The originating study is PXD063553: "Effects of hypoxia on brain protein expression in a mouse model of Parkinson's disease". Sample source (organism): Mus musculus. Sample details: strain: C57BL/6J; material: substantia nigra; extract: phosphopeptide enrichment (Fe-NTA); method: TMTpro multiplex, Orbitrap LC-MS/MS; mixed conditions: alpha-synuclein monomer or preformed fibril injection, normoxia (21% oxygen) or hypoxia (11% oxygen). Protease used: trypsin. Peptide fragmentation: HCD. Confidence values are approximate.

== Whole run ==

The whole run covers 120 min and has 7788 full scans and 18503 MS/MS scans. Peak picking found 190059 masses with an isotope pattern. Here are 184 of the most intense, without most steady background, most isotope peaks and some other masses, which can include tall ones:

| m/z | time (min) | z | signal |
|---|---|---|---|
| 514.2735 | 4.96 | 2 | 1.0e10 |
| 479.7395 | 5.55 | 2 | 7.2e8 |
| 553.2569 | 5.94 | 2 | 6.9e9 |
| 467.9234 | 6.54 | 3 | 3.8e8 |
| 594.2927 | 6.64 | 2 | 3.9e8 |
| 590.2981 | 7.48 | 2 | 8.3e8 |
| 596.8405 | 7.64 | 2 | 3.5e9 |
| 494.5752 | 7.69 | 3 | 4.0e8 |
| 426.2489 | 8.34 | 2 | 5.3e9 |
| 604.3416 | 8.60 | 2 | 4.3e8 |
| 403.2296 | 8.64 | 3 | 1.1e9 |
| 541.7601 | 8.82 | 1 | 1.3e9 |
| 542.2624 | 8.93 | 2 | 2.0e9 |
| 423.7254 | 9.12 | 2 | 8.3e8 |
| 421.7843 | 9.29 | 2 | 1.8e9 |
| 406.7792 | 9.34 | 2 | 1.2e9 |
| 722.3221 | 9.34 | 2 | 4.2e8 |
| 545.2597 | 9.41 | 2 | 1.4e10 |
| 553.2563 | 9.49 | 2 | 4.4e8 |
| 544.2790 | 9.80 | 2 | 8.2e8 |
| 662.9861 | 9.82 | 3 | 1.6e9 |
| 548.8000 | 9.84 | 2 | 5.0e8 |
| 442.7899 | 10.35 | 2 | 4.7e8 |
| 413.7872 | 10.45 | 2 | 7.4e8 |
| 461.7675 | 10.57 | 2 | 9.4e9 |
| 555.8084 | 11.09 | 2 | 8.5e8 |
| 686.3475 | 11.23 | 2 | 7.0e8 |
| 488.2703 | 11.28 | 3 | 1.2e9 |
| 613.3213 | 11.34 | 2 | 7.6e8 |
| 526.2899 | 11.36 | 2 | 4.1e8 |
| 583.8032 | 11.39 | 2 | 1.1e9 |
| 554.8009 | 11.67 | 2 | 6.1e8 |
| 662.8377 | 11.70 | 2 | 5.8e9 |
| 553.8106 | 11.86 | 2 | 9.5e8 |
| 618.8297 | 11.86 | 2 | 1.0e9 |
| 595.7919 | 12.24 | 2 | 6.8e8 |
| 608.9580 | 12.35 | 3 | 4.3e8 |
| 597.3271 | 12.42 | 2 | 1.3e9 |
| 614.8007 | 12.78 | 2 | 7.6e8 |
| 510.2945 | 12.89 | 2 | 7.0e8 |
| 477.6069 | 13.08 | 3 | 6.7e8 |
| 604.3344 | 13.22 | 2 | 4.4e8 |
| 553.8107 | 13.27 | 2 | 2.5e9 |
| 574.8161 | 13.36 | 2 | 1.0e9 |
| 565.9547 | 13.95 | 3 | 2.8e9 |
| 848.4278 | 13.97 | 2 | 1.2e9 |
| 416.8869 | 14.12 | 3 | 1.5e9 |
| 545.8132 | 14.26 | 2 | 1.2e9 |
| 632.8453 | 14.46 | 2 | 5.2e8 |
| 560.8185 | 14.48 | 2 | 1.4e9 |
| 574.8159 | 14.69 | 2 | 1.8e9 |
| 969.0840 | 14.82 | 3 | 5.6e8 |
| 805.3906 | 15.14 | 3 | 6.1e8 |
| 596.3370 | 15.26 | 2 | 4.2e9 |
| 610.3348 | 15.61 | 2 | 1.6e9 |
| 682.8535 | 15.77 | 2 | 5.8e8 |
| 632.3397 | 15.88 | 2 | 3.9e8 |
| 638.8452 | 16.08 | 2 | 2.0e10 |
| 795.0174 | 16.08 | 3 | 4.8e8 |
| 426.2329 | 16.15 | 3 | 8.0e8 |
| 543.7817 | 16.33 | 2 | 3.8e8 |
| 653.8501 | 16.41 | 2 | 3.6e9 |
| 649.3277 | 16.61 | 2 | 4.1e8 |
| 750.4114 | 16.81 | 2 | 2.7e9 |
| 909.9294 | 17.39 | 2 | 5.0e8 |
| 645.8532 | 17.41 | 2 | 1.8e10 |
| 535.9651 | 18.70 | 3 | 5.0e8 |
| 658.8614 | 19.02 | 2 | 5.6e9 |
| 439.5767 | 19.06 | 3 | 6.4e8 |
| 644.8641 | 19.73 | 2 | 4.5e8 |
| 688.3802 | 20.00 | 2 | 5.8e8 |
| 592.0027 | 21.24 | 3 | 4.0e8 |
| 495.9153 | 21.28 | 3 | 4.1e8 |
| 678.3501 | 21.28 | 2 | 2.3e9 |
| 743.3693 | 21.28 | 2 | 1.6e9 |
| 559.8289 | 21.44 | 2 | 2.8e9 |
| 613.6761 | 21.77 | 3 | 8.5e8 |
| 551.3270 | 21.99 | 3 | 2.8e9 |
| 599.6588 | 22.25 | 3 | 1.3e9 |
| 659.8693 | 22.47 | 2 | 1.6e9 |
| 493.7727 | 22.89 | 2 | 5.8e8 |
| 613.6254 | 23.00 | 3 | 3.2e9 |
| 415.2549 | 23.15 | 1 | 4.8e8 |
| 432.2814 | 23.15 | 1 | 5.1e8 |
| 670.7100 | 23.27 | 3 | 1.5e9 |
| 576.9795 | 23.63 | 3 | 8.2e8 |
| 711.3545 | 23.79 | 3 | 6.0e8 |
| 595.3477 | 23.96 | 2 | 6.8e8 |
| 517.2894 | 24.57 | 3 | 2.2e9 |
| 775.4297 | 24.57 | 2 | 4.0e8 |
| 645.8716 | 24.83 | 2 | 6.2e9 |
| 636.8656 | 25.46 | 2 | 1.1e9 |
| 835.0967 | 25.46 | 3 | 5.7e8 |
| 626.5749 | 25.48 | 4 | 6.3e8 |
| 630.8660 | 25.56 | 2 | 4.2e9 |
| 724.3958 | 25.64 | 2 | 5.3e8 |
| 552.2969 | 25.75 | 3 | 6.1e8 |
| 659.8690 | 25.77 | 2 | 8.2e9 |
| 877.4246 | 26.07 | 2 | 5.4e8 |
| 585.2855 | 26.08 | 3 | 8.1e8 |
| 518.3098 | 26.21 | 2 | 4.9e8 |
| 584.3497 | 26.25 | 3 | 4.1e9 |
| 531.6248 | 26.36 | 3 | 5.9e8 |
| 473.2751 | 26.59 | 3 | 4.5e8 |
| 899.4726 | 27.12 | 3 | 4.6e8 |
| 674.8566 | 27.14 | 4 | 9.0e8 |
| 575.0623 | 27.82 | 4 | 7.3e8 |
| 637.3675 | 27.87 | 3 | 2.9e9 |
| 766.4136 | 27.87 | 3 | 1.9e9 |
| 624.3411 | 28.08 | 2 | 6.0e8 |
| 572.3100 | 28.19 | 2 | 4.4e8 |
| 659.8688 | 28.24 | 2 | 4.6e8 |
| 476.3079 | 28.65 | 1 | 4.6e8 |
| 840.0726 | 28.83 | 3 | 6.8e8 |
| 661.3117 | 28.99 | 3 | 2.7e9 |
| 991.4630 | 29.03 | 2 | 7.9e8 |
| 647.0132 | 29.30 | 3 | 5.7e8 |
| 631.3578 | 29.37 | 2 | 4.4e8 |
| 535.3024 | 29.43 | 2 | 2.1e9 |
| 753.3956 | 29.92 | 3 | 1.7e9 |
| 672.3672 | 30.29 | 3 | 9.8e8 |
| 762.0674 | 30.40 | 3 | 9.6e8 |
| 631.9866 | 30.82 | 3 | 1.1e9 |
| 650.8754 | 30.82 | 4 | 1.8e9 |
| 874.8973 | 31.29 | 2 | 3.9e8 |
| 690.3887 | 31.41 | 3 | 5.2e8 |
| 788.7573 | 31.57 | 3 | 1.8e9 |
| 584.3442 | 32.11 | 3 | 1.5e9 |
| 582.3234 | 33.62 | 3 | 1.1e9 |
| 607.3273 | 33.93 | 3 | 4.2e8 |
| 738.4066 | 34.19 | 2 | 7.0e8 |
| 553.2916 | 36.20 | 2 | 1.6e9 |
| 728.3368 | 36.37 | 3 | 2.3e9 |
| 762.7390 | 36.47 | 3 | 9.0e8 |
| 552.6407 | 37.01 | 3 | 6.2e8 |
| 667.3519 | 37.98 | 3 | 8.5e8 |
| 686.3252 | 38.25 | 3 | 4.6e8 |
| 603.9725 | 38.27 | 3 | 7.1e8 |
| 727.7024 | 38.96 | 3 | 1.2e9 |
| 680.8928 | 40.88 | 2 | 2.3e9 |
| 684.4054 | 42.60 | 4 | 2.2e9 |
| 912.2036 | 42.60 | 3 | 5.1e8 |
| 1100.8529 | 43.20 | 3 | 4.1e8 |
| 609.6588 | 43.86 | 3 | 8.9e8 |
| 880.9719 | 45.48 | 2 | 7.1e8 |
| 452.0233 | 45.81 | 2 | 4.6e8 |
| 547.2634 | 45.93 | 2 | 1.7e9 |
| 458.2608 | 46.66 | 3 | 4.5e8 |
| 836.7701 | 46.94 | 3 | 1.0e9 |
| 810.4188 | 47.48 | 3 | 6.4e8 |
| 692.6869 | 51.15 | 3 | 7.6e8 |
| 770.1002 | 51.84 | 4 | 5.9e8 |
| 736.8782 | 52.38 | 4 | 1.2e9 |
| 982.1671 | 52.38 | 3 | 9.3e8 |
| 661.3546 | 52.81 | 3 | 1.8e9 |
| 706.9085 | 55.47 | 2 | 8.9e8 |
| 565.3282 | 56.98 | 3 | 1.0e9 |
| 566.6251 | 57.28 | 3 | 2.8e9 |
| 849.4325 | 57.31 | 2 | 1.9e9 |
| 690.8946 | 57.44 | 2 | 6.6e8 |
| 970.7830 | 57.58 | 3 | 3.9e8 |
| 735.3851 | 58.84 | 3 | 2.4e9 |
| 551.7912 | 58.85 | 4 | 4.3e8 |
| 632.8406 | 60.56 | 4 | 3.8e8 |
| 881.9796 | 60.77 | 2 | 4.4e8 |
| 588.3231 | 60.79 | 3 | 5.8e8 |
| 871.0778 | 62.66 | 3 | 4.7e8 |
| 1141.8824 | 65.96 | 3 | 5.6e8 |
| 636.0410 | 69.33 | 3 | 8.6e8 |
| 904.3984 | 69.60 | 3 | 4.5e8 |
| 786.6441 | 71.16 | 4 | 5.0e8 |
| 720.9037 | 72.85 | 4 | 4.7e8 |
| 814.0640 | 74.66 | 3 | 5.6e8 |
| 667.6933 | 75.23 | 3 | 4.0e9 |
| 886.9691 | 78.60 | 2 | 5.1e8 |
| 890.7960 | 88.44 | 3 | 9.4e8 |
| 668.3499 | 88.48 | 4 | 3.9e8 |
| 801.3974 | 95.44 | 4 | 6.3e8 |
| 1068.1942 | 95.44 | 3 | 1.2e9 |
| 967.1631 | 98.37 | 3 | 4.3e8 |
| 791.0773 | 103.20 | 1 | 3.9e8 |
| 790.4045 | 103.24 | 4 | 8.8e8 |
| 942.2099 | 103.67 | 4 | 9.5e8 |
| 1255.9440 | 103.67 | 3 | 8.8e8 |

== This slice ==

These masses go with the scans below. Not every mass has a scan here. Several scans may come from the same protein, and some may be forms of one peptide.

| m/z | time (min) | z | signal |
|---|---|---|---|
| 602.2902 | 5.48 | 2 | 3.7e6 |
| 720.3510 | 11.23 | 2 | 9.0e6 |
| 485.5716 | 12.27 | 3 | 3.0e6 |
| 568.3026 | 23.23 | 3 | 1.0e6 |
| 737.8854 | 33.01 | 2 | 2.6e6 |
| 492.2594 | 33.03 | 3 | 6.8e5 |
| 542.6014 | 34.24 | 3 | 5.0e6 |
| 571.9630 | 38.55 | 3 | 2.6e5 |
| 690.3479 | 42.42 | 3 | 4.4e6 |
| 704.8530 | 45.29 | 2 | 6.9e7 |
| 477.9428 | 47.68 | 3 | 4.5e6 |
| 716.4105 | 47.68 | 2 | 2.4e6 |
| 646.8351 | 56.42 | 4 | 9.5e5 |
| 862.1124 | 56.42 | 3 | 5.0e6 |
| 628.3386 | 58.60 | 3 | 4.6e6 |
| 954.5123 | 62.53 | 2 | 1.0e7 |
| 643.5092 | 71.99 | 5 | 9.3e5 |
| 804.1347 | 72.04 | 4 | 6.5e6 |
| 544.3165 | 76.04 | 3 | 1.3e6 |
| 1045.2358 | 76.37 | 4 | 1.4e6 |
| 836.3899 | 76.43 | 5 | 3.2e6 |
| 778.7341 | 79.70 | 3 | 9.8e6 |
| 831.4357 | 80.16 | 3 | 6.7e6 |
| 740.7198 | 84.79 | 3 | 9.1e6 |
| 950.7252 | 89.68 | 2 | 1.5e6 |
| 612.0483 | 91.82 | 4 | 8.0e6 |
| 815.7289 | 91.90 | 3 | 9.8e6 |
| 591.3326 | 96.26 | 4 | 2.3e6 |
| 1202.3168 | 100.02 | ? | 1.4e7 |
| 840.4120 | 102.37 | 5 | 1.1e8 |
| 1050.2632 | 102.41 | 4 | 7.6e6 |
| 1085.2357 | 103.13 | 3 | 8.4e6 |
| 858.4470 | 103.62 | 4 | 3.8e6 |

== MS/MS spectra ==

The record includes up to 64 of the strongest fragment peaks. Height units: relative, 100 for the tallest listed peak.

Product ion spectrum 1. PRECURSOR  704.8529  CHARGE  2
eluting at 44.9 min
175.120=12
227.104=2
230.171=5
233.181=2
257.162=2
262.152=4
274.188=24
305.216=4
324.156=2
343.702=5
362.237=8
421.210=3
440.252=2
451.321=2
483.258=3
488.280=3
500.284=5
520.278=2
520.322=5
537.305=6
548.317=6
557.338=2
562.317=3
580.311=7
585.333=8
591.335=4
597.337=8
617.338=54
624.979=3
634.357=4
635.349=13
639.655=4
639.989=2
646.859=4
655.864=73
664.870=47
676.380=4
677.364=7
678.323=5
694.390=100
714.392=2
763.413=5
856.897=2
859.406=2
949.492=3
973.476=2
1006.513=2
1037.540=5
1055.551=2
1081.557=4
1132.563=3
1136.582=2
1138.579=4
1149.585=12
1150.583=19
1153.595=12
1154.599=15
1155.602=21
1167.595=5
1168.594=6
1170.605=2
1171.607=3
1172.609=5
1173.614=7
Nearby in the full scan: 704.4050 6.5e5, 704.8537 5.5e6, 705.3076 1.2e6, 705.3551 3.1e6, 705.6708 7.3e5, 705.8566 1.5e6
Suggested sequence: (+304.21)-GWS(+79.97)PPPEVR
ID confidence: firm
Explained peaks: 175.120 is y_1+, 227.104 is int. PE, 257.162 is y_2-NH3+, 274.188 is y_2+, 305.216 is tag ion, 324.156 is int. PPE, 362.237 is b_1+, 421.210 is int. PPPE, 483.258 is y_4-NH3+, 500.284 is y_4+, 520.278 is int. PPPEV, 520.322 is a_2+, 548.317 is b_2+, 580.311 is y_5-NH3+, 597.337 is y_5+, 617.338 is b_3-H3PO4+, 655.864 is prec-H3PO4++, 676.380 is y_6-H2O+, 677.364 is y_6-NH3+, 694.390 is y_6+, 714.392 is b_4-H3PO4+, 763.413 is y_7-H3PO4+, 949.492 is y_8-H3PO4+, 1037.540 is b_7-H3PO4+

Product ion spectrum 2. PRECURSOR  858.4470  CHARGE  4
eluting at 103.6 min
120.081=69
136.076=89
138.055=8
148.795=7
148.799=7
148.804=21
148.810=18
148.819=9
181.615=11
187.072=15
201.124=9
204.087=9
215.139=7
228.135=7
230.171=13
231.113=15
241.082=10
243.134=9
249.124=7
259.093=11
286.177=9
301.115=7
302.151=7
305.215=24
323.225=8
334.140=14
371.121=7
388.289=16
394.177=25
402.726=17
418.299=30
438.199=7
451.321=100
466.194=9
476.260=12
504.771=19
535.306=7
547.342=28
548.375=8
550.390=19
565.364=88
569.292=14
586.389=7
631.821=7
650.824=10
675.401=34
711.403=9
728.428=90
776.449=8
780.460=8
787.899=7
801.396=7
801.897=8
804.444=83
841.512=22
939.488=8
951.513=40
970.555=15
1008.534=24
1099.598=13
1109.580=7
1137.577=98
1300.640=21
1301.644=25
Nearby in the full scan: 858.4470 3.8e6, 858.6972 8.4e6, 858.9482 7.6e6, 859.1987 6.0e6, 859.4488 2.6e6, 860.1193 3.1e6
Suggested sequence: (+304.21)-LEQEFGEYFTAIVQGDSLEEIYNK(+304.21)
ID confidence: firm
Explained peaks: 120.081 is imm. F, 136.076 is imm. Y, 187.072 is int. GE, 201.124 is int. SL, 215.139 is int. LE-CO, 228.135 is int. VQ, 231.113 is int. FT-H2O, 241.082 is int. EE-H2O, 243.134 is int. LE, 249.124 is int. FT, 259.093 is int. EE, 286.177 is int. TAI, 301.115 is int. QGD, 305.215 is tag ion, 334.140 is int. EFG, 418.299 is b_1+, 451.321 is y_1+, 547.342 is b_2+, 565.364 is y_2+, 675.401 is b_3+, 711.403 is y_3-NH3+, 728.428 is y_3+, 776.449 is a_4+, 804.444 is b_4+, 841.512 is y_4+, 951.513 is b_5+, 970.555 is y_5+, 1008.534 is b_6+, 1099.598 is y_6+, 1109.580 is a_7+, 1137.577 is b_7+, 1300.640 is b_8+, 1301.644 is b_8+ iso1

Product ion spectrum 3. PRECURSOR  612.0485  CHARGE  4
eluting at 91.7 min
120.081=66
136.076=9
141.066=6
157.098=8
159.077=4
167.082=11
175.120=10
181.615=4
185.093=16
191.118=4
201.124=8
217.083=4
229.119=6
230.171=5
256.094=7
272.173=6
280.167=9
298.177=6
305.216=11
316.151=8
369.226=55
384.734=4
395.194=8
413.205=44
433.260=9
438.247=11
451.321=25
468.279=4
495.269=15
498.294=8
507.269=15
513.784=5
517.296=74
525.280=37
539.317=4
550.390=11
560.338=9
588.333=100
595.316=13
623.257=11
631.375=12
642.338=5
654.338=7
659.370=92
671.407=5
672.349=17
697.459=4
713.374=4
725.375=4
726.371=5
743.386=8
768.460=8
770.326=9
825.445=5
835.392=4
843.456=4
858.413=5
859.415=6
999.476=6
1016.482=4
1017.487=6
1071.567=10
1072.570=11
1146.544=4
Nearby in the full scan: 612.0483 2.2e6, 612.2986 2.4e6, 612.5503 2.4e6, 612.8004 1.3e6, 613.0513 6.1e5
Suggested sequence: (+304.21)-PDAAPSIDLFGTDAFS(+79.97)SPPR
ID confidence: good
Explained peaks: 120.081 is imm. F, 141.066 is int. GT-H2O, 157.098 is int. PS-CO, 159.077 is int. GT, 167.082 is int. PS-H2O, 175.120 is y_1+, 185.093 is int. PS, 201.124 is int. SI, 217.083 is int. TD, 229.119 is int. ID, 272.173 is y_2+, 280.167 is int. PSI-H2O, 298.177 is int. PSI, 305.216 is tag ion, 316.151 is int. SID, 369.226 is y_3+, 413.205 is int. PSID, 438.247 is y_4-H2O+, 517.296 is b_2+, 525.280 is y_5-H3PO4+, 560.338 is a_3+, 588.333 is b_3+, 623.257 is y_5+, 631.375 is a_4+, 659.370 is b_4+, 672.349 is y_6-H3PO4+, 743.386 is y_7-H3PO4+, 770.326 is y_6+, 825.445 is b_6-H2O+, 843.456 is b_6+, 858.413 is y_8-H3PO4+, 1016.482 is y_10-H3PO4+, 1071.567 is b_8+, 1072.570 is b_8+ iso1

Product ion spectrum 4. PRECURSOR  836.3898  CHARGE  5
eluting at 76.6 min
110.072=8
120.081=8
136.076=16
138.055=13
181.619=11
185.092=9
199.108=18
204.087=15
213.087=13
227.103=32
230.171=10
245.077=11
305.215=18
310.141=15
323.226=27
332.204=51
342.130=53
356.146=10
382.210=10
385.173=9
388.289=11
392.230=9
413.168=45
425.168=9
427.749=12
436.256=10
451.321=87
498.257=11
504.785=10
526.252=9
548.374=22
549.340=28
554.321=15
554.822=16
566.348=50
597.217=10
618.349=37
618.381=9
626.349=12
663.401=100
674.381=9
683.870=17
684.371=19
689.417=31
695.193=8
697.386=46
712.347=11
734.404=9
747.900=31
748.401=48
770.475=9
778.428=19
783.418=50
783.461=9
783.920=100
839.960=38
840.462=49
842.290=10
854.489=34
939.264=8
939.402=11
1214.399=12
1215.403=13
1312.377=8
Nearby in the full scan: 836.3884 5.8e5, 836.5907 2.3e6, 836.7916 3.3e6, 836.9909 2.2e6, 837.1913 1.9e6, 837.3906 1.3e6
Suggested sequence: (+304.21)-MLPHAPGVQMQAIPEDAIPEES(+79.97)GDEDEEDPDK(+304.21)
ID confidence: good
Explained peaks: 110.072 is imm. H, 185.092 is int. DP-CO, 199.108 is int. PE-CO, 213.087 is int. DP, 227.103 is int. PE, 245.077 is int. ED, 305.215 is tag ion, 332.204 is y_3++, 342.130 is int. PED, 356.146 is int. PEE, 382.210 is int. PGVQ, 392.230 is b_4++, 413.168 is int. PEDA, 427.749 is b_5++, 436.256 is b_1+, 451.321 is y_1+, 504.785 is b_7++, 526.252 is int. PEDAI, 549.340 is b_2+, 554.321 is b_8++, 554.822 is b_8++ iso1, 566.348 is y_2+, 618.349 is b_9++, 663.401 is y_3+, 683.870 is b_10++, 684.371 is b_10++ iso1, 695.193 is int. PEES(+79.97)GD, 747.900 is b_11++, 748.401 is b_11++ iso1, 778.428 is y_4+, 783.418 is b_12++, 839.960 is b_13++, 840.462 is b_13++ iso1, 854.489 is b_5+

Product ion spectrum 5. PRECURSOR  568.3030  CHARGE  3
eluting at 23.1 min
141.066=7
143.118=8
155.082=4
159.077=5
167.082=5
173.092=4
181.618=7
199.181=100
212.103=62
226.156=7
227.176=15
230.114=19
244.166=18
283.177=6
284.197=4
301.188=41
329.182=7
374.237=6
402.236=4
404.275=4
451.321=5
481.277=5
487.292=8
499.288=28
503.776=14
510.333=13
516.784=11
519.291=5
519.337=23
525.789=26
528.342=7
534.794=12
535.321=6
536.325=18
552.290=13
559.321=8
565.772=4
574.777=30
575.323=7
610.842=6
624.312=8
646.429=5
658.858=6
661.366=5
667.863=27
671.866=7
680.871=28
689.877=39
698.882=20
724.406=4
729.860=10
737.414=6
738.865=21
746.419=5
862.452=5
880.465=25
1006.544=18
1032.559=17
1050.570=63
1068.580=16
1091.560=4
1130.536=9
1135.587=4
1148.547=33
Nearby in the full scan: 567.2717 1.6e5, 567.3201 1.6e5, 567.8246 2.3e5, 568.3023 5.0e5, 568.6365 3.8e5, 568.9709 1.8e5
Suggested sequence: (+42.01)-ASPAAGGVVIVGS(+79.97)GLIGR
ID confidence: tentative
Explained peaks: 173.092 is a_2+, 516.784 is y_10-H2O++, 525.789 is y_10++, 575.323 is y_11++, 658.858 is y_14-H2O++, 667.863 is y_14++, 1032.559 is y_10-H2O+, 1050.570 is y_10+

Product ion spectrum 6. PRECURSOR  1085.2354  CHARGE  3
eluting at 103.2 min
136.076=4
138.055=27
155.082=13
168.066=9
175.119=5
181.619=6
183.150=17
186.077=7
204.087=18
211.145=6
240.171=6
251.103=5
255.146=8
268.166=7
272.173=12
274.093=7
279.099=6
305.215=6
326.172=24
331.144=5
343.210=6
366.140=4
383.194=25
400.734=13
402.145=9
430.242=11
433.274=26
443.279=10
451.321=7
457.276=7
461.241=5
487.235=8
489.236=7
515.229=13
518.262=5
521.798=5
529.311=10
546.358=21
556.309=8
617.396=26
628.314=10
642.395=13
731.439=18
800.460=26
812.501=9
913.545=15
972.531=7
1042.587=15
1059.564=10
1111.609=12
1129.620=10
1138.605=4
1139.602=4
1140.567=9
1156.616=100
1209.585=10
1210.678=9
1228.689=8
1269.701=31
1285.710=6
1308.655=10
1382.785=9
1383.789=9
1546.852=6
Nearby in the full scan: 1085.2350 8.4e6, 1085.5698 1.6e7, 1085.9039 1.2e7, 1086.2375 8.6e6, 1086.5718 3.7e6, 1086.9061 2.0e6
Suggested sequence: (+304.21)-QLANS(+79.97)LESVGPIDYILPSC(+57.02)GIIVSAPR
ID confidence: firm
Explained peaks: 136.076 is imm. Y, 155.082 is int. GP, 175.119 is y_1+, 183.150 is int. PI-CO, 211.145 is int. PI, 251.103 is int. DY-CO, 255.146 is y_2-NH3+, 268.166 is int. GPI, 272.173 is y_2+, 279.099 is int. DY, 305.215 is tag ion, 326.172 is int. PID, 331.144 is int. C(+57.02)GI, 343.210 is y_3+, 383.194 is int. GPID, 402.145 is int. PSC(+57.02)G, 430.242 is y_4+, 433.274 is b_1+, 489.236 is int. PIDY, 515.229 is int. PSC(+57.02)GI, 529.311 is y_5+, 546.358 is b_2+, 617.396 is b_3+, 628.314 is int. PSC(+57.02)GII, 642.395 is y_6+, 731.439 is b_4+, 800.460 is b_5-H3PO4+, 812.501 is y_8+, 913.545 is b_6-H3PO4+, 972.531 is y_9+, 1042.587 is b_7-H3PO4+, 1059.564 is y_10+, 1129.620 is b_8-H3PO4+, 1138.605 is y_11-H2O+, 1139.602 is y_11-H2O+ iso1, 1140.567 is b_7+, 1156.616 is y_11+, 1209.585 is b_8-H2O+, 1228.689 is b_9-H3PO4+, 1269.701 is y_12+, 1285.710 is b_10-H3PO4+, 1308.655 is b_9-H2O+, 1382.785 is y_13+, 1383.789 is y_13+ iso1

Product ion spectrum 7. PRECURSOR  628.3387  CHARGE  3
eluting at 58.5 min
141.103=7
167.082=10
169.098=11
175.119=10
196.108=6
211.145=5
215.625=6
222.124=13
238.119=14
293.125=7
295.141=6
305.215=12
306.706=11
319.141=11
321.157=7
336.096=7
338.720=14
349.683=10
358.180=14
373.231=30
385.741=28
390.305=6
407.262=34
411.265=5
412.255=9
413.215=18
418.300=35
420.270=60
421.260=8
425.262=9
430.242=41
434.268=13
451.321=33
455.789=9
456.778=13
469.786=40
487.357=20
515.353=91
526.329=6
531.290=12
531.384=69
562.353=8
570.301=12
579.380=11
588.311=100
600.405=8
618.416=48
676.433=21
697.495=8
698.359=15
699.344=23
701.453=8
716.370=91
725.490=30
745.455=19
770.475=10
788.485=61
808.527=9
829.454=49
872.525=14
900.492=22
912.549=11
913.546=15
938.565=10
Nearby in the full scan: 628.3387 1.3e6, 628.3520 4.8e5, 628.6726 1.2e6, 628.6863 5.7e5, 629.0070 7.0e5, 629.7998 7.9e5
Suggested sequence: (+304.21)-LLSTS(+79.97)PALQGTPASR
ID confidence: good
Could also be: (+304.21)-LLST(+79.97)SPALQGTPASR, speculative
The peaks do not settle the modification site.
Explained peaks for the leading candidate: 141.103 is int. PA-CO, 169.098 is int. PA, 175.119 is y_1+, 215.625 is y_4++, 305.215 is tag ion, 336.096 is int. S(+79.97)PA, 349.683 is y_7-H2O++, 390.305 is a_1+, 413.215 is y_4-NH3+, 418.300 is b_1+, 430.242 is y_4+, 531.290 is y_5+, 531.384 is b_2+, 570.301 is y_6-H2O+, 588.311 is y_6+, 600.405 is b_3-H2O+, 618.416 is b_3+, 698.359 is y_7-H2O+, 699.344 is y_7-NH3+, 701.453 is b_4-H2O+, 716.370 is y_7+, 788.485 is b_5-H3PO4+, 829.454 is y_8+, 900.492 is y_9+

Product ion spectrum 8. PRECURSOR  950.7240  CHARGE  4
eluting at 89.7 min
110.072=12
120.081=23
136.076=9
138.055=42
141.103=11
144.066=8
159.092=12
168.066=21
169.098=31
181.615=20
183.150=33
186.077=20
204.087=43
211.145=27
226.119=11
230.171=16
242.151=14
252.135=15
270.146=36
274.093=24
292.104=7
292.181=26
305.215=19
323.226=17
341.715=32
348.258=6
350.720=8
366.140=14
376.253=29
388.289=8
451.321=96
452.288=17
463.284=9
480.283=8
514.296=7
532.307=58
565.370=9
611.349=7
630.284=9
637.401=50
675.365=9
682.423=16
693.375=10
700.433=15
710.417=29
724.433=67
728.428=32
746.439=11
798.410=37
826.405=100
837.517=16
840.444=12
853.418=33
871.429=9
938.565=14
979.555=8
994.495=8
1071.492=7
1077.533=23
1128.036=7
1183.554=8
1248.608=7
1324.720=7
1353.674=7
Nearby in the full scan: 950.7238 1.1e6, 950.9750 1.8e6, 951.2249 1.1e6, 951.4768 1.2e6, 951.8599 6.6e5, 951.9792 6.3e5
Suggested sequence: (+304.21)-ASS(+79.97)PVPATPILQLEEC(+57.02)C(+57.02)THNNSATLSWK(+304.21)
ID confidence: good
Explained peaks: 110.072 is imm. H, 141.103 is int. PA-CO, 159.092 is imm. W, 169.098 is int. PA, 183.150 is int. PI-CO, 211.145 is int. PI, 242.151 is int. LQ, 252.135 is int. PAT-H2O, 270.146 is int. PAT, 305.215 is tag ion, 348.258 is a_1+, 376.253 is b_1+, 451.321 is y_1+, 452.288 is int. PILQ, 463.284 is b_2+, 480.283 is int. PATPI, 532.307 is b_3-H3PO4+, 565.370 is int. PILQL, 630.284 is b_3+, 637.401 is y_2+, 724.433 is y_3+, 728.428 is b_5-H3PO4+, 798.410 is a_5+, 826.405 is b_5+, 837.517 is y_4+, 853.418 is y_12-NH3++, 938.565 is y_5+, 994.495 is b_7+, 1077.533 is b_8-H2O+, 1324.720 is y_9+

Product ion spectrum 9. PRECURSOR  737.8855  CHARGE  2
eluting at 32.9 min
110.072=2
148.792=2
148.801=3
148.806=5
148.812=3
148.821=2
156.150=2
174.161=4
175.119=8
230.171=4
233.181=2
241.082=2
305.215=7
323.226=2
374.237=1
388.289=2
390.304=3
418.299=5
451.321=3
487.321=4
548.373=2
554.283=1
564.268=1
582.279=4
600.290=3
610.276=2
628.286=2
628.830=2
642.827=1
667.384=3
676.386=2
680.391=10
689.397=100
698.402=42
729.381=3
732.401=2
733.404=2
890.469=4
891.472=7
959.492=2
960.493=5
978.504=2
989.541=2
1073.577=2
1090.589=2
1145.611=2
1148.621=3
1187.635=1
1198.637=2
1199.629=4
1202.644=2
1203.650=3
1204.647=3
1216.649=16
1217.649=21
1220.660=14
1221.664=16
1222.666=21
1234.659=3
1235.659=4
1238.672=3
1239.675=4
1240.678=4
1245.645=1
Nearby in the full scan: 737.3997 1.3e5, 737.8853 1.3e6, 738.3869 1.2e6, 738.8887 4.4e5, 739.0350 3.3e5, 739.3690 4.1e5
Suggested sequence: (+304.21)-LS(+79.97)GTGSAGATIR
ID confidence: good
Explained peaks: 175.119 is y_1+, 305.215 is tag ion, 390.304 is a_1+, 418.299 is b_1+, 487.321 is b_2-H3PO4+, 729.381 is prec-NH3++, 732.401 is y_8+, 890.469 is y_10+, 959.492 is y_11-H3PO4+

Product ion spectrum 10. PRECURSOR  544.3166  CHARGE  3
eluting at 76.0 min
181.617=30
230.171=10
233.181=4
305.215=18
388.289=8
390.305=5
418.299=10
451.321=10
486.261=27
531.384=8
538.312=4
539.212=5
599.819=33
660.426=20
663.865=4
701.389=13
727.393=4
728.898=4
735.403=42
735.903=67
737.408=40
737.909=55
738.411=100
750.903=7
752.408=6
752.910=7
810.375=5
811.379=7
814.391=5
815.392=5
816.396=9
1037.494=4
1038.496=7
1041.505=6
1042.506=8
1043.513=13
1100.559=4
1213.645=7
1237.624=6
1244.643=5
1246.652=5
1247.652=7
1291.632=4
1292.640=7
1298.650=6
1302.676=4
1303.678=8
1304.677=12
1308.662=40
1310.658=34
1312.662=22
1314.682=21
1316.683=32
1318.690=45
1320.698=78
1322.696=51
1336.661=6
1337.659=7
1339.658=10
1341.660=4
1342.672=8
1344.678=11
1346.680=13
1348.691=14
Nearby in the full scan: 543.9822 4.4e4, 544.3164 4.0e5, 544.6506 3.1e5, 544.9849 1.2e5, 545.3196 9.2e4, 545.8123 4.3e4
Suggested sequence: no peptide assigned

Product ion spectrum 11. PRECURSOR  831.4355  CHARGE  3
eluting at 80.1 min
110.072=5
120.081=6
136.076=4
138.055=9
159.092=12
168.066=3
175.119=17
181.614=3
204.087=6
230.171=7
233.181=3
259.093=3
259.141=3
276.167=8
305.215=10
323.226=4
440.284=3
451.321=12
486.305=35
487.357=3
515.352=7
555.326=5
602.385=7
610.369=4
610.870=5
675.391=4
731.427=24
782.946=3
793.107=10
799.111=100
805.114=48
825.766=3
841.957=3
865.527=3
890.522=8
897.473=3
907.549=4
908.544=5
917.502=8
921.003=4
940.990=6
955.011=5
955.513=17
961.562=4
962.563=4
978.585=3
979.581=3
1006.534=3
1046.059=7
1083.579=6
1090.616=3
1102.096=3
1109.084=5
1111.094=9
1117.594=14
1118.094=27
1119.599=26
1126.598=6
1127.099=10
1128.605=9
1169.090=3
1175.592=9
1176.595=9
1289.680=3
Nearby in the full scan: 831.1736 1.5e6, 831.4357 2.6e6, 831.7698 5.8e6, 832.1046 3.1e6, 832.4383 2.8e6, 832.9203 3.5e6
Suggested sequence: (+304.21)-PLSEWEELQAPVRS(+79.97)PITR
ID confidence: firm
Explained peaks: 159.092 is imm. W, 175.119 is y_1+, 259.141 is y_2-NH3+, 276.167 is y_2+, 305.215 is tag ion, 486.305 is y_4+, 487.357 is a_2+, 515.352 is b_2+, 555.326 is y_5-H3PO4+, 602.385 is b_3+, 610.369 is y_11-H3PO4++, 610.870 is y_11-H3PO4++ iso1, 731.427 is b_4+, 825.766 is prec-NH3+++, 907.549 is y_8-H3PO4+, 917.502 is b_5+, 955.011 is b_14-H3PO4++, 978.585 is y_9-H3PO4+, 979.581 is y_9-H3PO4+ iso1, 1175.592 is b_7+, 1176.595 is b_7+ iso1

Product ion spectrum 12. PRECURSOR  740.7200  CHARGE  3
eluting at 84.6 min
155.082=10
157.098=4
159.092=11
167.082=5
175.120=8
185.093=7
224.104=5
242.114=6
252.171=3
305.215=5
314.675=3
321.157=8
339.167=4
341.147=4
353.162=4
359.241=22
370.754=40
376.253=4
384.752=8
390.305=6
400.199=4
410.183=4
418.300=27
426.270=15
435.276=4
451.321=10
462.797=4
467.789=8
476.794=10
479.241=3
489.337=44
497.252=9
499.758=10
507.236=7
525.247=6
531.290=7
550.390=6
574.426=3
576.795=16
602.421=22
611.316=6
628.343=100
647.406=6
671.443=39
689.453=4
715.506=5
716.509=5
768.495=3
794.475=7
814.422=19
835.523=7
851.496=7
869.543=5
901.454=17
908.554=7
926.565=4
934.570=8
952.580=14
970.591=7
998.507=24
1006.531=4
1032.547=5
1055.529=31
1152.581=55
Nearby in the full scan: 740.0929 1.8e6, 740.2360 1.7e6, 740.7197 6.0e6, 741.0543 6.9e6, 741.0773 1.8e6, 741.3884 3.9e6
Suggested sequence: (+304.21)-LAIS(+79.97)PTTPGPSWPGDALR
ID confidence: good
Could also be: (+304.21)-LAISPT(+79.97)TPGPSWPGDALR, speculative
The peaks do not settle the modification site.
Explained peaks for the leading candidate: 155.082 is int. PG, 157.098 is int. PS-CO, 159.092 is imm. W, 167.082 is int. PS-H2O, 175.120 is y_1+, 185.093 is int. PS, 224.104 is int. GPS-H2O, 242.114 is int. GPS, 305.215 is tag ion, 314.675 is y_6++, 339.167 is int. PGPS, 341.147 is int. PGDA, 359.241 is y_3+, 390.305 is a_1+, 418.300 is b_1+, 489.337 is b_2+, 499.758 is y_9++, 525.247 is int. PGPSW, 531.290 is y_5+, 574.426 is a_3+, 576.795 is y_11++, 602.421 is b_3+, 611.316 is y_6-NH3+, 628.343 is y_6+, 671.443 is b_4-H3PO4+, 768.495 is b_5-H3PO4+, 814.422 is y_7+, 869.543 is b_6-H3PO4+, 901.454 is y_8+, 970.591 is b_7-H3PO4+, 998.507 is y_9+, 1055.529 is y_10+, 1152.581 is y_11+

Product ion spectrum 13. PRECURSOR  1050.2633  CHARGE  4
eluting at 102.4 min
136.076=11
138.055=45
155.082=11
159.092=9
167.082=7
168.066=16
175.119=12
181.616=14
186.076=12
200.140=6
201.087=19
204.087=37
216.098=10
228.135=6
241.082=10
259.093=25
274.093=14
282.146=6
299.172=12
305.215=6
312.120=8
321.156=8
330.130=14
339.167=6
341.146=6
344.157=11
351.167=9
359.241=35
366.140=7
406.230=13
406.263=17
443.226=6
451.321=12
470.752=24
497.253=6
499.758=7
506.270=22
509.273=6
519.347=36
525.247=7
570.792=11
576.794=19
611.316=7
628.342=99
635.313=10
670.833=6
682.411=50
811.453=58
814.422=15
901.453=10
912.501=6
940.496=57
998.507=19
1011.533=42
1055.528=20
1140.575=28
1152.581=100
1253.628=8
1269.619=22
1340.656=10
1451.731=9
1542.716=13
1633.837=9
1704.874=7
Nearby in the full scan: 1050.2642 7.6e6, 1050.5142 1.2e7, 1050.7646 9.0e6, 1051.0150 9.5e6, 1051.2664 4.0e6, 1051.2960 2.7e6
Relative to scan 12, this peptide measures about 1977.89 Da heavier. The peaks in common include scan 12's y_6+, y_7+, y_8+, y_9+, y_9++, y_10+, y_11+ and y_11++.
Suggested sequence: (+304.21)-TLYEEAEEASDISQQVANLAIS(+79.97)PTTPGPSWPGDALR
ID confidence: good
Explained peaks: 136.076 is imm. Y, 155.082 is int. PG, 159.092 is imm. W, 175.119 is y_1+, 200.140 is int. QV-CO, 201.087 is int. EA, 216.098 is int. SQ, 228.135 is int. QV, 241.082 is int. EE-H2O, 259.093 is int. EE, 299.172 is int. QVA, 305.215 is tag ion, 312.120 is int. EEA-H2O, 330.130 is int. EEA, 339.167 is int. PGPS, 341.146 is int. PGDA, 344.157 is int. SQQ, 359.241 is y_3+, 406.263 is b_1+, 443.226 is int. SQQV, 499.758 is y_9++, 519.347 is b_2+, 525.247 is int. PGPSW, 576.794 is y_11++, 611.316 is y_6-NH3+, 628.342 is y_6+, 682.411 is b_3+, 811.453 is b_4+, 814.422 is y_7+, 901.453 is y_8+, 912.501 is a_5+, 940.496 is b_5+, 998.507 is y_9+, 1011.533 is b_6+, 1055.528 is y_10+, 1140.575 is b_7+, 1152.581 is y_11+, 1253.628 is y_12+, 1269.619 is b_8+, 1340.656 is b_9+, 1451.731 is y_14+, 1542.716 is b_11+, 1633.837 is y_16-H3PO4+, 1704.874 is y_17-H3PO4+

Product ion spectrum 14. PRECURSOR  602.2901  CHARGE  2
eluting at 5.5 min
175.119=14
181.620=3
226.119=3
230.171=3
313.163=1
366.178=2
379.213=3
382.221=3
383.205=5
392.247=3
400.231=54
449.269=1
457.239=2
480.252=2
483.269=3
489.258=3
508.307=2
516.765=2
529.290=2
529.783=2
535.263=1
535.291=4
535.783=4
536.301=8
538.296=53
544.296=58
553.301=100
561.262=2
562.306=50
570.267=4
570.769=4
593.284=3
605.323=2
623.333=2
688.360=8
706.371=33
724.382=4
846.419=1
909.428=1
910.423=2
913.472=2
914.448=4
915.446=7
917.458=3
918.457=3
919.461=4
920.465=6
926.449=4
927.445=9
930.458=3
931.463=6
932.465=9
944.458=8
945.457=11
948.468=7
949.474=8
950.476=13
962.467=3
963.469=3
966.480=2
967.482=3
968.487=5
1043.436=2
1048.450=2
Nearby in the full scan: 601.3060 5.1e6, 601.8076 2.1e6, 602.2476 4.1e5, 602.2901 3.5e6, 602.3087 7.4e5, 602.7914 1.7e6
Suggested sequence: (+304.21)-SGSST(+79.97)PQR
ID confidence: firm
Explained peaks: 175.119 is y_1+, 226.119 is int. PQ, 382.221 is y_3-H2O+, 383.205 is y_3-NH3+, 392.247 is b_1+, 400.231 is y_3+, 449.269 is b_2+, 483.269 is y_4-H3PO4+, 508.307 is a_3+, 536.301 is b_3+, 553.301 is prec-H3PO4++, 593.284 is prec-H2O++, 605.323 is b_4-H2O+, 623.333 is b_4+, 706.371 is b_5-H3PO4+

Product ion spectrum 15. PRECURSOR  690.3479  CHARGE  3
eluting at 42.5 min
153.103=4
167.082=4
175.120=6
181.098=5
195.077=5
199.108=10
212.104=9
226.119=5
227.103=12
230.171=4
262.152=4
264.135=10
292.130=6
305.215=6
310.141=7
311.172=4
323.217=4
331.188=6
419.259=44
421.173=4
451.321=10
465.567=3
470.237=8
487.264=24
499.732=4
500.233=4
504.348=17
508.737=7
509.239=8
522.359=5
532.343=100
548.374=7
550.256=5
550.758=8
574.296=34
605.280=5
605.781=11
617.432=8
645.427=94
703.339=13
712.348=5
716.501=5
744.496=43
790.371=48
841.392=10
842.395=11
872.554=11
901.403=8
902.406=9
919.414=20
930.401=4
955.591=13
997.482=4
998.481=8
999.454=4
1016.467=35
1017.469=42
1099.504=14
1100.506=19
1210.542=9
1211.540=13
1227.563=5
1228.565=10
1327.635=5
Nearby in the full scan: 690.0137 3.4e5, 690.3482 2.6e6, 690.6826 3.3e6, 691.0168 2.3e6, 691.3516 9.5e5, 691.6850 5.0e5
Suggested sequence: (+304.21)-NILVQT(+79.97)PESESPQSR
ID confidence: firm
Explained peaks: 175.120 is y_1+, 199.108 is int. PE-CO, 226.119 is int. PQ, 227.103 is int. PE, 262.152 is y_2+, 305.215 is tag ion, 419.259 is b_1+, 470.237 is y_4-NH3+, 487.264 is y_4+, 499.732 is y_9-H2O++, 500.233 is y_9-H2O++ iso1, 504.348 is a_2+, 508.737 is y_9++, 509.239 is y_9++ iso1, 532.343 is b_2+, 550.256 is y_10-H3PO4++, 574.296 is y_5+, 617.432 is a_3+, 645.427 is b_3+, 703.339 is y_6+, 716.501 is a_4+, 744.496 is b_4+, 790.371 is y_7+, 872.554 is b_5+, 901.403 is y_8-H2O+, 902.406 is y_8-H2O+ iso1, 919.414 is y_8+, 955.591 is b_6-H3PO4+, 1016.467 is y_9+, 1017.469 is y_9+ iso1, 1099.504 is y_10-H3PO4+, 1227.563 is y_11-H3PO4+

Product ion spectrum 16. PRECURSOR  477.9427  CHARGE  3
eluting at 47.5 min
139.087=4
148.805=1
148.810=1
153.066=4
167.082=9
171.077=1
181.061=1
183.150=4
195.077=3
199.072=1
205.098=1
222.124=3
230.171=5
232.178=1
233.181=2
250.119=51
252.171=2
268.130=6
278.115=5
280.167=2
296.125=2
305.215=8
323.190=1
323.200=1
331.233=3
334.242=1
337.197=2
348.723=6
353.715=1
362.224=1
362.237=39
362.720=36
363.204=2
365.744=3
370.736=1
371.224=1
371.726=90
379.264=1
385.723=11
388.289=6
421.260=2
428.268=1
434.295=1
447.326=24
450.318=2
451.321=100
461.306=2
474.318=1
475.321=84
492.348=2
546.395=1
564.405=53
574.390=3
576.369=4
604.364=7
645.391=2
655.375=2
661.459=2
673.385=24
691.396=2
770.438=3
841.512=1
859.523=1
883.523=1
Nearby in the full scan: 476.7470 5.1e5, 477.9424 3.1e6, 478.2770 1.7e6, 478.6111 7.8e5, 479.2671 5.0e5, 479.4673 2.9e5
Suggested sequence: (+304.21)-GLES(+79.97)PLK(+304.21)
ID confidence: firm
Explained peaks: 305.215 is tag ion, 331.233 is y_3++, 334.242 is a_1+, 362.237 is b_1+, 365.744 is y_4-H3PO4++, 434.295 is y_1-NH3+, 447.326 is a_2+, 451.321 is y_1+, 475.321 is b_2+, 546.395 is y_2-H2O+, 564.405 is y_2+, 576.369 is a_3+, 604.364 is b_3+, 661.459 is y_3+, 673.385 is b_4-H3PO4+, 770.438 is b_5-H3PO4+, 859.523 is y_5-H3PO4+, 883.523 is b_6-H3PO4+

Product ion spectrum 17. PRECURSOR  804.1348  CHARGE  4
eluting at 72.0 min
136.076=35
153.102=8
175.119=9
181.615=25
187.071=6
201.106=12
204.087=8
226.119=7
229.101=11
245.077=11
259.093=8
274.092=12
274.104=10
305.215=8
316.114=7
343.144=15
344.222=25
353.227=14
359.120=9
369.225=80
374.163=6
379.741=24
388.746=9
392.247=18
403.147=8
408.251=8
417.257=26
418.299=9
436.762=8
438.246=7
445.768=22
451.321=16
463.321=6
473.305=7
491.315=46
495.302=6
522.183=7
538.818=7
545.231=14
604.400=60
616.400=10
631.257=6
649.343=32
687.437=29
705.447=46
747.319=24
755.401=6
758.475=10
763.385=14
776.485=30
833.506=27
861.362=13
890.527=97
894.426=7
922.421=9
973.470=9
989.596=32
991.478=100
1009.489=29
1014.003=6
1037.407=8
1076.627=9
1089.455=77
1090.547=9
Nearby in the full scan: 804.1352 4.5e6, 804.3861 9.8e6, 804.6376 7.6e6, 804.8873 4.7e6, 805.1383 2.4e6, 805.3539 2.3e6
Suggested sequence: (+304.21)-SVLTAGGVSGEELDENYVPMNPNS(+79.97)PPR
ID confidence: firm
Explained peaks: 136.076 is imm. Y, 175.119 is y_1+, 187.071 is int. GE, 201.106 is int. PM-CO, 229.101 is int. PM, 245.077 is int. DE, 259.093 is int. EE, 274.104 is int. SGE, 305.215 is tag ion, 316.114 is int. GEE, 343.144 is int. PMN, 359.120 is int. DEN, 369.225 is y_3+, 374.163 is y_6++, 392.247 is b_1+, 403.147 is int. SGEE, 438.246 is y_4-H3PO4+, 463.321 is a_2+, 473.305 is b_2-H2O+, 491.315 is b_2+, 522.183 is int. DENY, 545.231 is y_9++, 604.400 is b_3+, 649.343 is y_6-H3PO4+, 687.437 is b_4-H2O+, 705.447 is b_4+, 747.319 is y_6+, 758.475 is b_5-H2O+, 763.385 is y_7-H3PO4+, 776.485 is b_5+, 833.506 is b_6+, 861.362 is y_7+, 890.527 is b_7+, 894.426 is y_8-H3PO4+, 989.596 is b_8+, 991.478 is y_9-H3PO4+, 1076.627 is b_9+, 1089.455 is y_9+, 1090.547 is y_10-H3PO4+

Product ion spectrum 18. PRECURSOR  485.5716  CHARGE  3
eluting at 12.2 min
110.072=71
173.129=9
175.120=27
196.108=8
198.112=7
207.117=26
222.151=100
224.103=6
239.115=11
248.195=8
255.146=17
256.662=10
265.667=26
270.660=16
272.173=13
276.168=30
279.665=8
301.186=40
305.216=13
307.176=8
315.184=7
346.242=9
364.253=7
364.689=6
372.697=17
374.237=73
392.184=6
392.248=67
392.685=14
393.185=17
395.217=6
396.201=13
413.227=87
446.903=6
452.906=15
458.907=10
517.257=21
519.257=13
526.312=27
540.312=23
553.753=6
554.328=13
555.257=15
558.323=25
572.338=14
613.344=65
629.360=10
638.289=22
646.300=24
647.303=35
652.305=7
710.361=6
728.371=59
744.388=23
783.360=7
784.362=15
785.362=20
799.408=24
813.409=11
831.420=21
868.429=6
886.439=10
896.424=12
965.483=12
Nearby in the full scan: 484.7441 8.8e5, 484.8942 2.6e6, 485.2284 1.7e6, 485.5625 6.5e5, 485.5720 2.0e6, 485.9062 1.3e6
Suggested sequence: (+304.21)-SPS(+79.97)ADSIHTR
ID confidence: tentative
Could also be: (+304.21)-S(+79.97)PSADSIHTR, tentative
The peaks do not settle the modification site.
Explained peaks for the leading candidate: 110.072 is imm. H, 175.120 is y_1+, 198.112 is y_3-H2O++, 207.117 is y_3++, 239.115 is int. HT, 255.146 is y_4-NH3++, 276.168 is y_2+, 305.216 is tag ion, 307.176 is y_5++, 364.253 is a_1+, 364.689 is y_6++, 392.248 is b_1+, 395.217 is y_3-H2O+, 396.201 is y_3-NH3+, 413.227 is y_3+, 526.312 is y_4+, 558.323 is b_3-H3PO4+, 613.344 is y_5+, 629.360 is b_4-H3PO4+, 638.289 is b_3-H2O+, 710.361 is y_6-H2O+, 728.371 is y_6+, 744.388 is b_5-H3PO4+, 799.408 is y_7+, 831.420 is b_6-H3PO4+, 868.429 is y_8-H3PO4+, 965.483 is y_9-H3PO4+

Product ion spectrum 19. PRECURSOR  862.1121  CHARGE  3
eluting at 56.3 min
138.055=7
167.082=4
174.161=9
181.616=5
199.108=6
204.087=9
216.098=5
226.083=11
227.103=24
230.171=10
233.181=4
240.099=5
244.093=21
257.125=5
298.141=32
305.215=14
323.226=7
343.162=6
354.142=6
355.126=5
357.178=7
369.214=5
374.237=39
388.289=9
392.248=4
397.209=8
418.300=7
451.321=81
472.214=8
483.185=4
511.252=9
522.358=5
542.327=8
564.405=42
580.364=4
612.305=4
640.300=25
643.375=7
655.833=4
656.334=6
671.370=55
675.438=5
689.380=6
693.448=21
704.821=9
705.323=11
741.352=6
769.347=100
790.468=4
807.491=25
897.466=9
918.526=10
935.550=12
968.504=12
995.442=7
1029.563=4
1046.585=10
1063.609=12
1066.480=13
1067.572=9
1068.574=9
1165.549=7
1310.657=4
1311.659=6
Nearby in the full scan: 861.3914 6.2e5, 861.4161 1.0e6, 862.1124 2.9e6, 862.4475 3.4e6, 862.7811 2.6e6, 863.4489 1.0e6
Suggested sequence: (+304.21)-S(+79.97)PAEPEAVNEIQQNELK(+304.21)
ID confidence: firm
Explained peaks: 199.108 is int. EP-CO, 216.098 is int. NE-CO, 226.083 is int. NE-H2O, 227.103 is int. EP, 244.093 is int. NE, 257.125 is int. QQ, 298.141 is int. PAE, 305.215 is tag ion, 343.162 is int. VNE, 357.178 is int. NEI, 397.209 is int. PEAV, 451.321 is y_1+, 472.214 is b_1+, 511.252 is int. PEAVN, 542.327 is b_3-H3PO4+, 564.405 is y_2+, 612.305 is a_3+, 640.300 is b_3+, 671.370 is b_4-H3PO4+, 675.438 is y_3-H2O+, 693.448 is y_3+, 741.352 is a_4+, 769.347 is b_4+, 790.468 is y_4-NH3+, 807.491 is y_4+, 897.466 is b_6-H3PO4+, 918.526 is y_5-NH3+, 935.550 is y_5+, 968.504 is b_7-H3PO4+, 995.442 is b_6+, 1046.585 is y_6-NH3+, 1063.609 is y_6+, 1066.480 is b_7+, 1067.572 is b_8-H3PO4+, 1068.574 is b_8-H3PO4+ iso1, 1165.549 is b_8+, 1310.657 is b_10-H3PO4+, 1311.659 is b_10-H3PO4+ iso1

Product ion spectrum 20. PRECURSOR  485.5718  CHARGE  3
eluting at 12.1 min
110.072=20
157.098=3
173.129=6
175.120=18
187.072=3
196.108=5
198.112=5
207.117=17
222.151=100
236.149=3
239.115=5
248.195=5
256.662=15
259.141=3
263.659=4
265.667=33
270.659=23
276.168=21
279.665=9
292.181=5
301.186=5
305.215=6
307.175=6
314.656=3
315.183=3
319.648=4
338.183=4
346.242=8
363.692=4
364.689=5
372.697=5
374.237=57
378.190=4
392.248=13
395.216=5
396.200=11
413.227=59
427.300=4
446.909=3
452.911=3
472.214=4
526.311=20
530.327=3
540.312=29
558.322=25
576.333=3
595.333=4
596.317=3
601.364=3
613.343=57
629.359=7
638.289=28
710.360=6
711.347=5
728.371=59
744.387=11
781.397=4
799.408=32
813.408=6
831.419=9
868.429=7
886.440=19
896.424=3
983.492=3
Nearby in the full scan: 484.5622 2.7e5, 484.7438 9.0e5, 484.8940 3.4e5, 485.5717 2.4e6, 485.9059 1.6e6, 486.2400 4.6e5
Suggested sequence: (+304.21)-S(+79.97)PSADSIHTR
ID confidence: firm
Explained peaks: 110.072 is imm. H, 175.120 is y_1+, 187.072 is int. AD, 198.112 is y_3-H2O++, 207.117 is y_3++, 239.115 is int. HT, 259.141 is y_2-NH3+, 263.659 is y_4++, 276.168 is y_2+, 305.215 is tag ion, 307.175 is y_5++, 338.183 is int. SIH, 364.689 is y_6++, 395.216 is y_3-H2O+, 396.200 is y_3-NH3+, 413.227 is y_3+, 452.911 is prec-H3PO4+++, 472.214 is b_1+, 526.311 is y_4+, 558.322 is b_3-H3PO4+, 595.333 is y_5-H2O+, 596.317 is y_5-NH3+, 613.343 is y_5+, 629.359 is b_4-H3PO4+, 638.289 is b_3-H2O+, 710.360 is y_6-H2O+, 711.347 is y_6-NH3+, 728.371 is y_6+, 744.387 is b_5-H3PO4+, 781.397 is y_7-H2O+, 799.408 is y_7+, 831.419 is b_6-H3PO4+, 868.429 is y_8-H2O+, 886.440 is y_8+, 983.492 is y_9+

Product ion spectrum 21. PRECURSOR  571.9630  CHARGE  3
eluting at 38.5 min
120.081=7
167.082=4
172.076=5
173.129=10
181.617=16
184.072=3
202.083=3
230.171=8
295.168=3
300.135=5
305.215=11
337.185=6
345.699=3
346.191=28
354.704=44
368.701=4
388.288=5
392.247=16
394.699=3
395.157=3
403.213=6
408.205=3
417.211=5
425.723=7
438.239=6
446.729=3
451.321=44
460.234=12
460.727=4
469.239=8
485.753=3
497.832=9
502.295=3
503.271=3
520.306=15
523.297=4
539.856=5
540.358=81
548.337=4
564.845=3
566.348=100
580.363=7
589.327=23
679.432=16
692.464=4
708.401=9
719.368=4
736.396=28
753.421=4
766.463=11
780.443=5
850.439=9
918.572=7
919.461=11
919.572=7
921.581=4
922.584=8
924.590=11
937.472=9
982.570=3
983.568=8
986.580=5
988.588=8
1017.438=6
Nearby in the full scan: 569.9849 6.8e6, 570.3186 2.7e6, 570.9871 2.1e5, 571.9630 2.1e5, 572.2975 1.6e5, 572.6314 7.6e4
Suggested sequence: (+304.21)-SQS(+79.97)FNSIDK(+304.21)
ID confidence: firm
Explained peaks: 120.081 is imm. F, 184.072 is int. NS-H2O, 202.083 is int. NS, 305.215 is tag ion, 392.247 is b_1+, 451.321 is y_1+, 502.295 is b_2-H2O+, 520.306 is b_2+, 548.337 is y_2-H2O+, 566.348 is y_2+, 589.327 is b_3-H3PO4+, 679.432 is y_3+, 736.396 is b_4-H3PO4+, 766.463 is y_4+, 850.439 is b_5-H3PO4+, 937.472 is b_6-H3PO4+, 1017.438 is b_6-H2O+

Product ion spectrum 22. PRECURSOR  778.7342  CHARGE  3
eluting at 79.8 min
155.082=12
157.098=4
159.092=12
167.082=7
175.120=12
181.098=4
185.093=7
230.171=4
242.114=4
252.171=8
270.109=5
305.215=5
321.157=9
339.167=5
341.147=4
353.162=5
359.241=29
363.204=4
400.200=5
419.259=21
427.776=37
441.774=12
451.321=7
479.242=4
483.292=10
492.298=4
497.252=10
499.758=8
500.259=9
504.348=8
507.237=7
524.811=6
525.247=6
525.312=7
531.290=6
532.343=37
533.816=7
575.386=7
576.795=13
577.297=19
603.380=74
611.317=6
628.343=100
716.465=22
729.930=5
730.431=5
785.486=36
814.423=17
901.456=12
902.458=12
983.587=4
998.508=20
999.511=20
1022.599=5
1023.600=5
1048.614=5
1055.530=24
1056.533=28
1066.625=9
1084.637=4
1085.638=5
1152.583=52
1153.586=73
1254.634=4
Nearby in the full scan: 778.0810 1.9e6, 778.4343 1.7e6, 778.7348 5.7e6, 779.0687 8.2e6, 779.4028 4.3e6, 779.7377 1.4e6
Relative to scan 12, the neutral mass is about 114.04 Da heavier. Shared peaks include that scan's y_6+, y_7+, y_8+, y_9+, y_9++, y_10+, y_11+ and y_11++. Shifted by that mass: that scan's b_1+ to 532.343 (b_2+ here), b_2+ to 603.380 (b_3+ here), b_3+ to 716.465 (b_4+ here).
Suggested sequence: (+304.21)-NLAIS(+79.97)PTTPGPSWPGDALR
ID confidence: firm
Explained peaks: 155.082 is int. PG, 157.098 is int. PS-CO, 159.092 is imm. W, 167.082 is int. PS-H2O, 175.120 is y_1+, 185.093 is int. PS, 242.114 is int. GPS, 270.109 is int. PGD, 305.215 is tag ion, 339.167 is int. PGPS, 341.147 is int. PGDA, 359.241 is y_3+, 419.259 is b_1+, 499.758 is y_9++, 500.259 is y_9++ iso1, 504.348 is a_2+, 525.247 is int. PGPSW, 531.290 is y_5+, 532.343 is b_2+, 575.386 is a_3+, 576.795 is y_11++, 603.380 is b_3+, 611.317 is y_6-NH3+, 628.343 is y_6+, 716.465 is b_4+, 785.486 is b_5-H3PO4+, 814.423 is y_7+, 901.456 is y_8+, 902.458 is y_8+ iso1, 983.587 is b_7-H3PO4+, 998.508 is y_9+, 999.511 is y_9+ iso1, 1055.530 is y_10+, 1056.533 is y_10+ iso1, 1084.637 is b_8-H3PO4+, 1085.638 is b_8-H3PO4+ iso1, 1152.583 is y_11+, 1153.586 is y_11+ iso1

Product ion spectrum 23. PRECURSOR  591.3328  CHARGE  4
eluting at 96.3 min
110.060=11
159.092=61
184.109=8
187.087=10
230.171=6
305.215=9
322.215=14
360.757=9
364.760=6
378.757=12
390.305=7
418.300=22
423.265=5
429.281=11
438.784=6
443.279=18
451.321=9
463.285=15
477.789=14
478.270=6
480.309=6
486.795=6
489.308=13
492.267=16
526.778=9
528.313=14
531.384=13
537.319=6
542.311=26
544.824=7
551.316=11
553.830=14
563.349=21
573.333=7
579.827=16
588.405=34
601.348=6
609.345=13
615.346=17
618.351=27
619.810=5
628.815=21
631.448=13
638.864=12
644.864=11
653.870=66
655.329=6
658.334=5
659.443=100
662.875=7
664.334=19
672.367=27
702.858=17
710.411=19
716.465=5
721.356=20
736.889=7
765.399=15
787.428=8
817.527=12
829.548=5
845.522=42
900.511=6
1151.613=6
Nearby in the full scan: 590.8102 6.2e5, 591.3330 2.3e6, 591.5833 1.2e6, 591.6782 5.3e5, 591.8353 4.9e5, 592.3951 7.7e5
Suggested sequence: (+304.21)-ILGAWLAEETSS(+79.97)LRK(+304.21)
ID confidence: tentative
Could also be: (+304.21)-ILGAWLAEETS(+79.97)SLRK(+304.21), tentative
The peaks do not settle the modification site.
Explained peaks for the leading candidate: 159.092 is imm. W, 305.215 is tag ion, 360.757 is y_3++, 390.305 is a_1+, 418.300 is b_1+, 438.784 is y_5-H3PO4++, 451.321 is y_1+, 489.308 is y_6-H3PO4++, 531.384 is b_2+, 553.830 is y_7-H3PO4++, 588.405 is b_3+, 618.351 is y_8-H3PO4++, 631.448 is a_4+, 653.870 is y_9-H3PO4++, 658.334 is y_8-H2O++, 659.443 is b_4+, 702.858 is y_9++, 710.411 is y_10-H3PO4++, 817.527 is a_5+, 845.522 is b_5+

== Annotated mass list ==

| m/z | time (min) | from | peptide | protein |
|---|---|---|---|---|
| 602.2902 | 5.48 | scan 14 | (+304.21)-SGSST(+79.97)PQR | Prkaa2 |
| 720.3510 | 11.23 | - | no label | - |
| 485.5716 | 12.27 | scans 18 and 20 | (+304.21)-S(+79.97)PSADSIHTR | Inpp5f |
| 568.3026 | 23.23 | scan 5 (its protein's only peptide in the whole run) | (+42.01)-ASPAAGGVVIVGS(+79.97)GLIGR (only a guess) | Cryl1, if the peptide is right (rests on one peptide) |
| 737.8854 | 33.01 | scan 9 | (+304.21)-LS(+79.97)GTGSAGATIR | Pgm1 |
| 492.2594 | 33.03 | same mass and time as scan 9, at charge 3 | (+304.21)-LS(+79.97)GTGSAGATIR | Pgm1 |
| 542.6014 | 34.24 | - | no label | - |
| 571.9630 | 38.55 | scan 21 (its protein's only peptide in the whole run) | (+304.21)-SQS(+79.97)FNSIDK(+304.21) | Nav3 (rests on one peptide) |
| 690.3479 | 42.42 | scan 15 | (+304.21)-NILVQT(+79.97)PESESPQSR | Trim9 |
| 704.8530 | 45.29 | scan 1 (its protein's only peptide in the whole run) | (+304.21)-GWS(+79.97)PPPEVR | Acss2 (rests on one peptide) |
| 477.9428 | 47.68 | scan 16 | (+304.21)-GLES(+79.97)PLK(+304.21) | Inpp5f |
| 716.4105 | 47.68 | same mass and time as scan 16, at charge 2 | (+304.21)-GLES(+79.97)PLK(+304.21) | Inpp5f |
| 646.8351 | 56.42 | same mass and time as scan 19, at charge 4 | (+304.21)-S(+79.97)PAEPEAVNEIQQNELK(+304.21) | Inpp5f |
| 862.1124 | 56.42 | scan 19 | (+304.21)-S(+79.97)PAEPEAVNEIQQNELK(+304.21) | Inpp5f |
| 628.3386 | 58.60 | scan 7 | (+304.21)-LLSTS(+79.97)PALQGTPASR (site uncertain) | Ncdn |
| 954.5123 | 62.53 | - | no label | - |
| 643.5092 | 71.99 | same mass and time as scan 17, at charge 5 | (+304.21)-SVLTAGGVSGEELDENYVPMNPNS(+79.97)PPR | Gab1 |
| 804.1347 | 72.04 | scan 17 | (+304.21)-SVLTAGGVSGEELDENYVPMNPNS(+79.97)PPR | Gab1 |
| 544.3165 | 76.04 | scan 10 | no label | - |
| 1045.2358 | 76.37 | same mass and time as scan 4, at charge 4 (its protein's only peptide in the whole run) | (+304.21)-MLPHAPGVQMQAIPEDAIPEES(+79.97)GDEDEEDPDK(+304.21) | Hdac1 (rests on one peptide) |
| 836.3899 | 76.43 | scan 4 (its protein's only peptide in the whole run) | (+304.21)-MLPHAPGVQMQAIPEDAIPEES(+79.97)GDEDEEDPDK(+304.21) | Hdac1 (rests on one peptide) |
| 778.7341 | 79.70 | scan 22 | (+304.21)-NLAIS(+79.97)PTTPGPSWPGDALR | Ncdn |
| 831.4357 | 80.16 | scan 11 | (+304.21)-PLSEWEELQAPVRS(+79.97)PITR | Gab1 |
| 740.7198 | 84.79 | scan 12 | (+304.21)-LAIS(+79.97)PTTPGPSWPGDALR (site uncertain) | Ncdn |
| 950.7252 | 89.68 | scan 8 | (+304.21)-ASS(+79.97)PVPATPILQLEEC(+57.02)C(+57.02)THNNSATLSWK(+304.21) | Trim9 |
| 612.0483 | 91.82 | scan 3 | (+304.21)-PDAAPSIDLFGTDAFS(+79.97)SPPR | - |
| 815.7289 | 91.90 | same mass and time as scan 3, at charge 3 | (+304.21)-PDAAPSIDLFGTDAFS(+79.97)SPPR | - |
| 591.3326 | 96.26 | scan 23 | (+304.21)-ILGAWLAEETSS(+79.97)LRK(+304.21) (site uncertain) | Ncdn |
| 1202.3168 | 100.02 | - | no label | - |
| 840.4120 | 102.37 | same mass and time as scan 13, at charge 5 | (+304.21)-TLYEEAEEASDISQQVANLAIS(+79.97)PTTPGPSWPGDALR | Ncdn |
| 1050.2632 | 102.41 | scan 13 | (+304.21)-TLYEEAEEASDISQQVANLAIS(+79.97)PTTPGPSWPGDALR | Ncdn |
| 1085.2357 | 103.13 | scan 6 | (+304.21)-QLANS(+79.97)LESVGPIDYILPSC(+57.02)GIIVSAPR | Inpp5f |
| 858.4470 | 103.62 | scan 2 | (+304.21)-LEQEFGEYFTAIVQGDSLEEIYNK(+304.21) | Dlg3 |

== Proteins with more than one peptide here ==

- Scans 6, 16, 18, 19 and 20: 4 peptides of Phosphatidylinositide phosphatase SAC2 (Inpp5f, Q8CDA1). These scans cover residues 875-901, 933-939, 941-950 and 1103-1119 of its 1132 residues.
- Scans 7, 12, 13, 22 and 23: 5 peptides of Neurochondrin (Ncdn, Q9Z0E0). These scans cover residues 398-412, 427-462 and 579-593 of its 729 residues.
- Scans 8 and 15: 2 peptides of E3 ubiquitin-protein ligase TRIM9 (Trim9, Q8C7M3). These scans cover residues 36-50 and 436-463 of its 817 residues.
- Scans 11 and 17: 2 peptides of GRB2-associated-binding protein 1 (Gab1, Q9QYY0). These scans cover residues 432-458 and 539-556 of its 695 residues.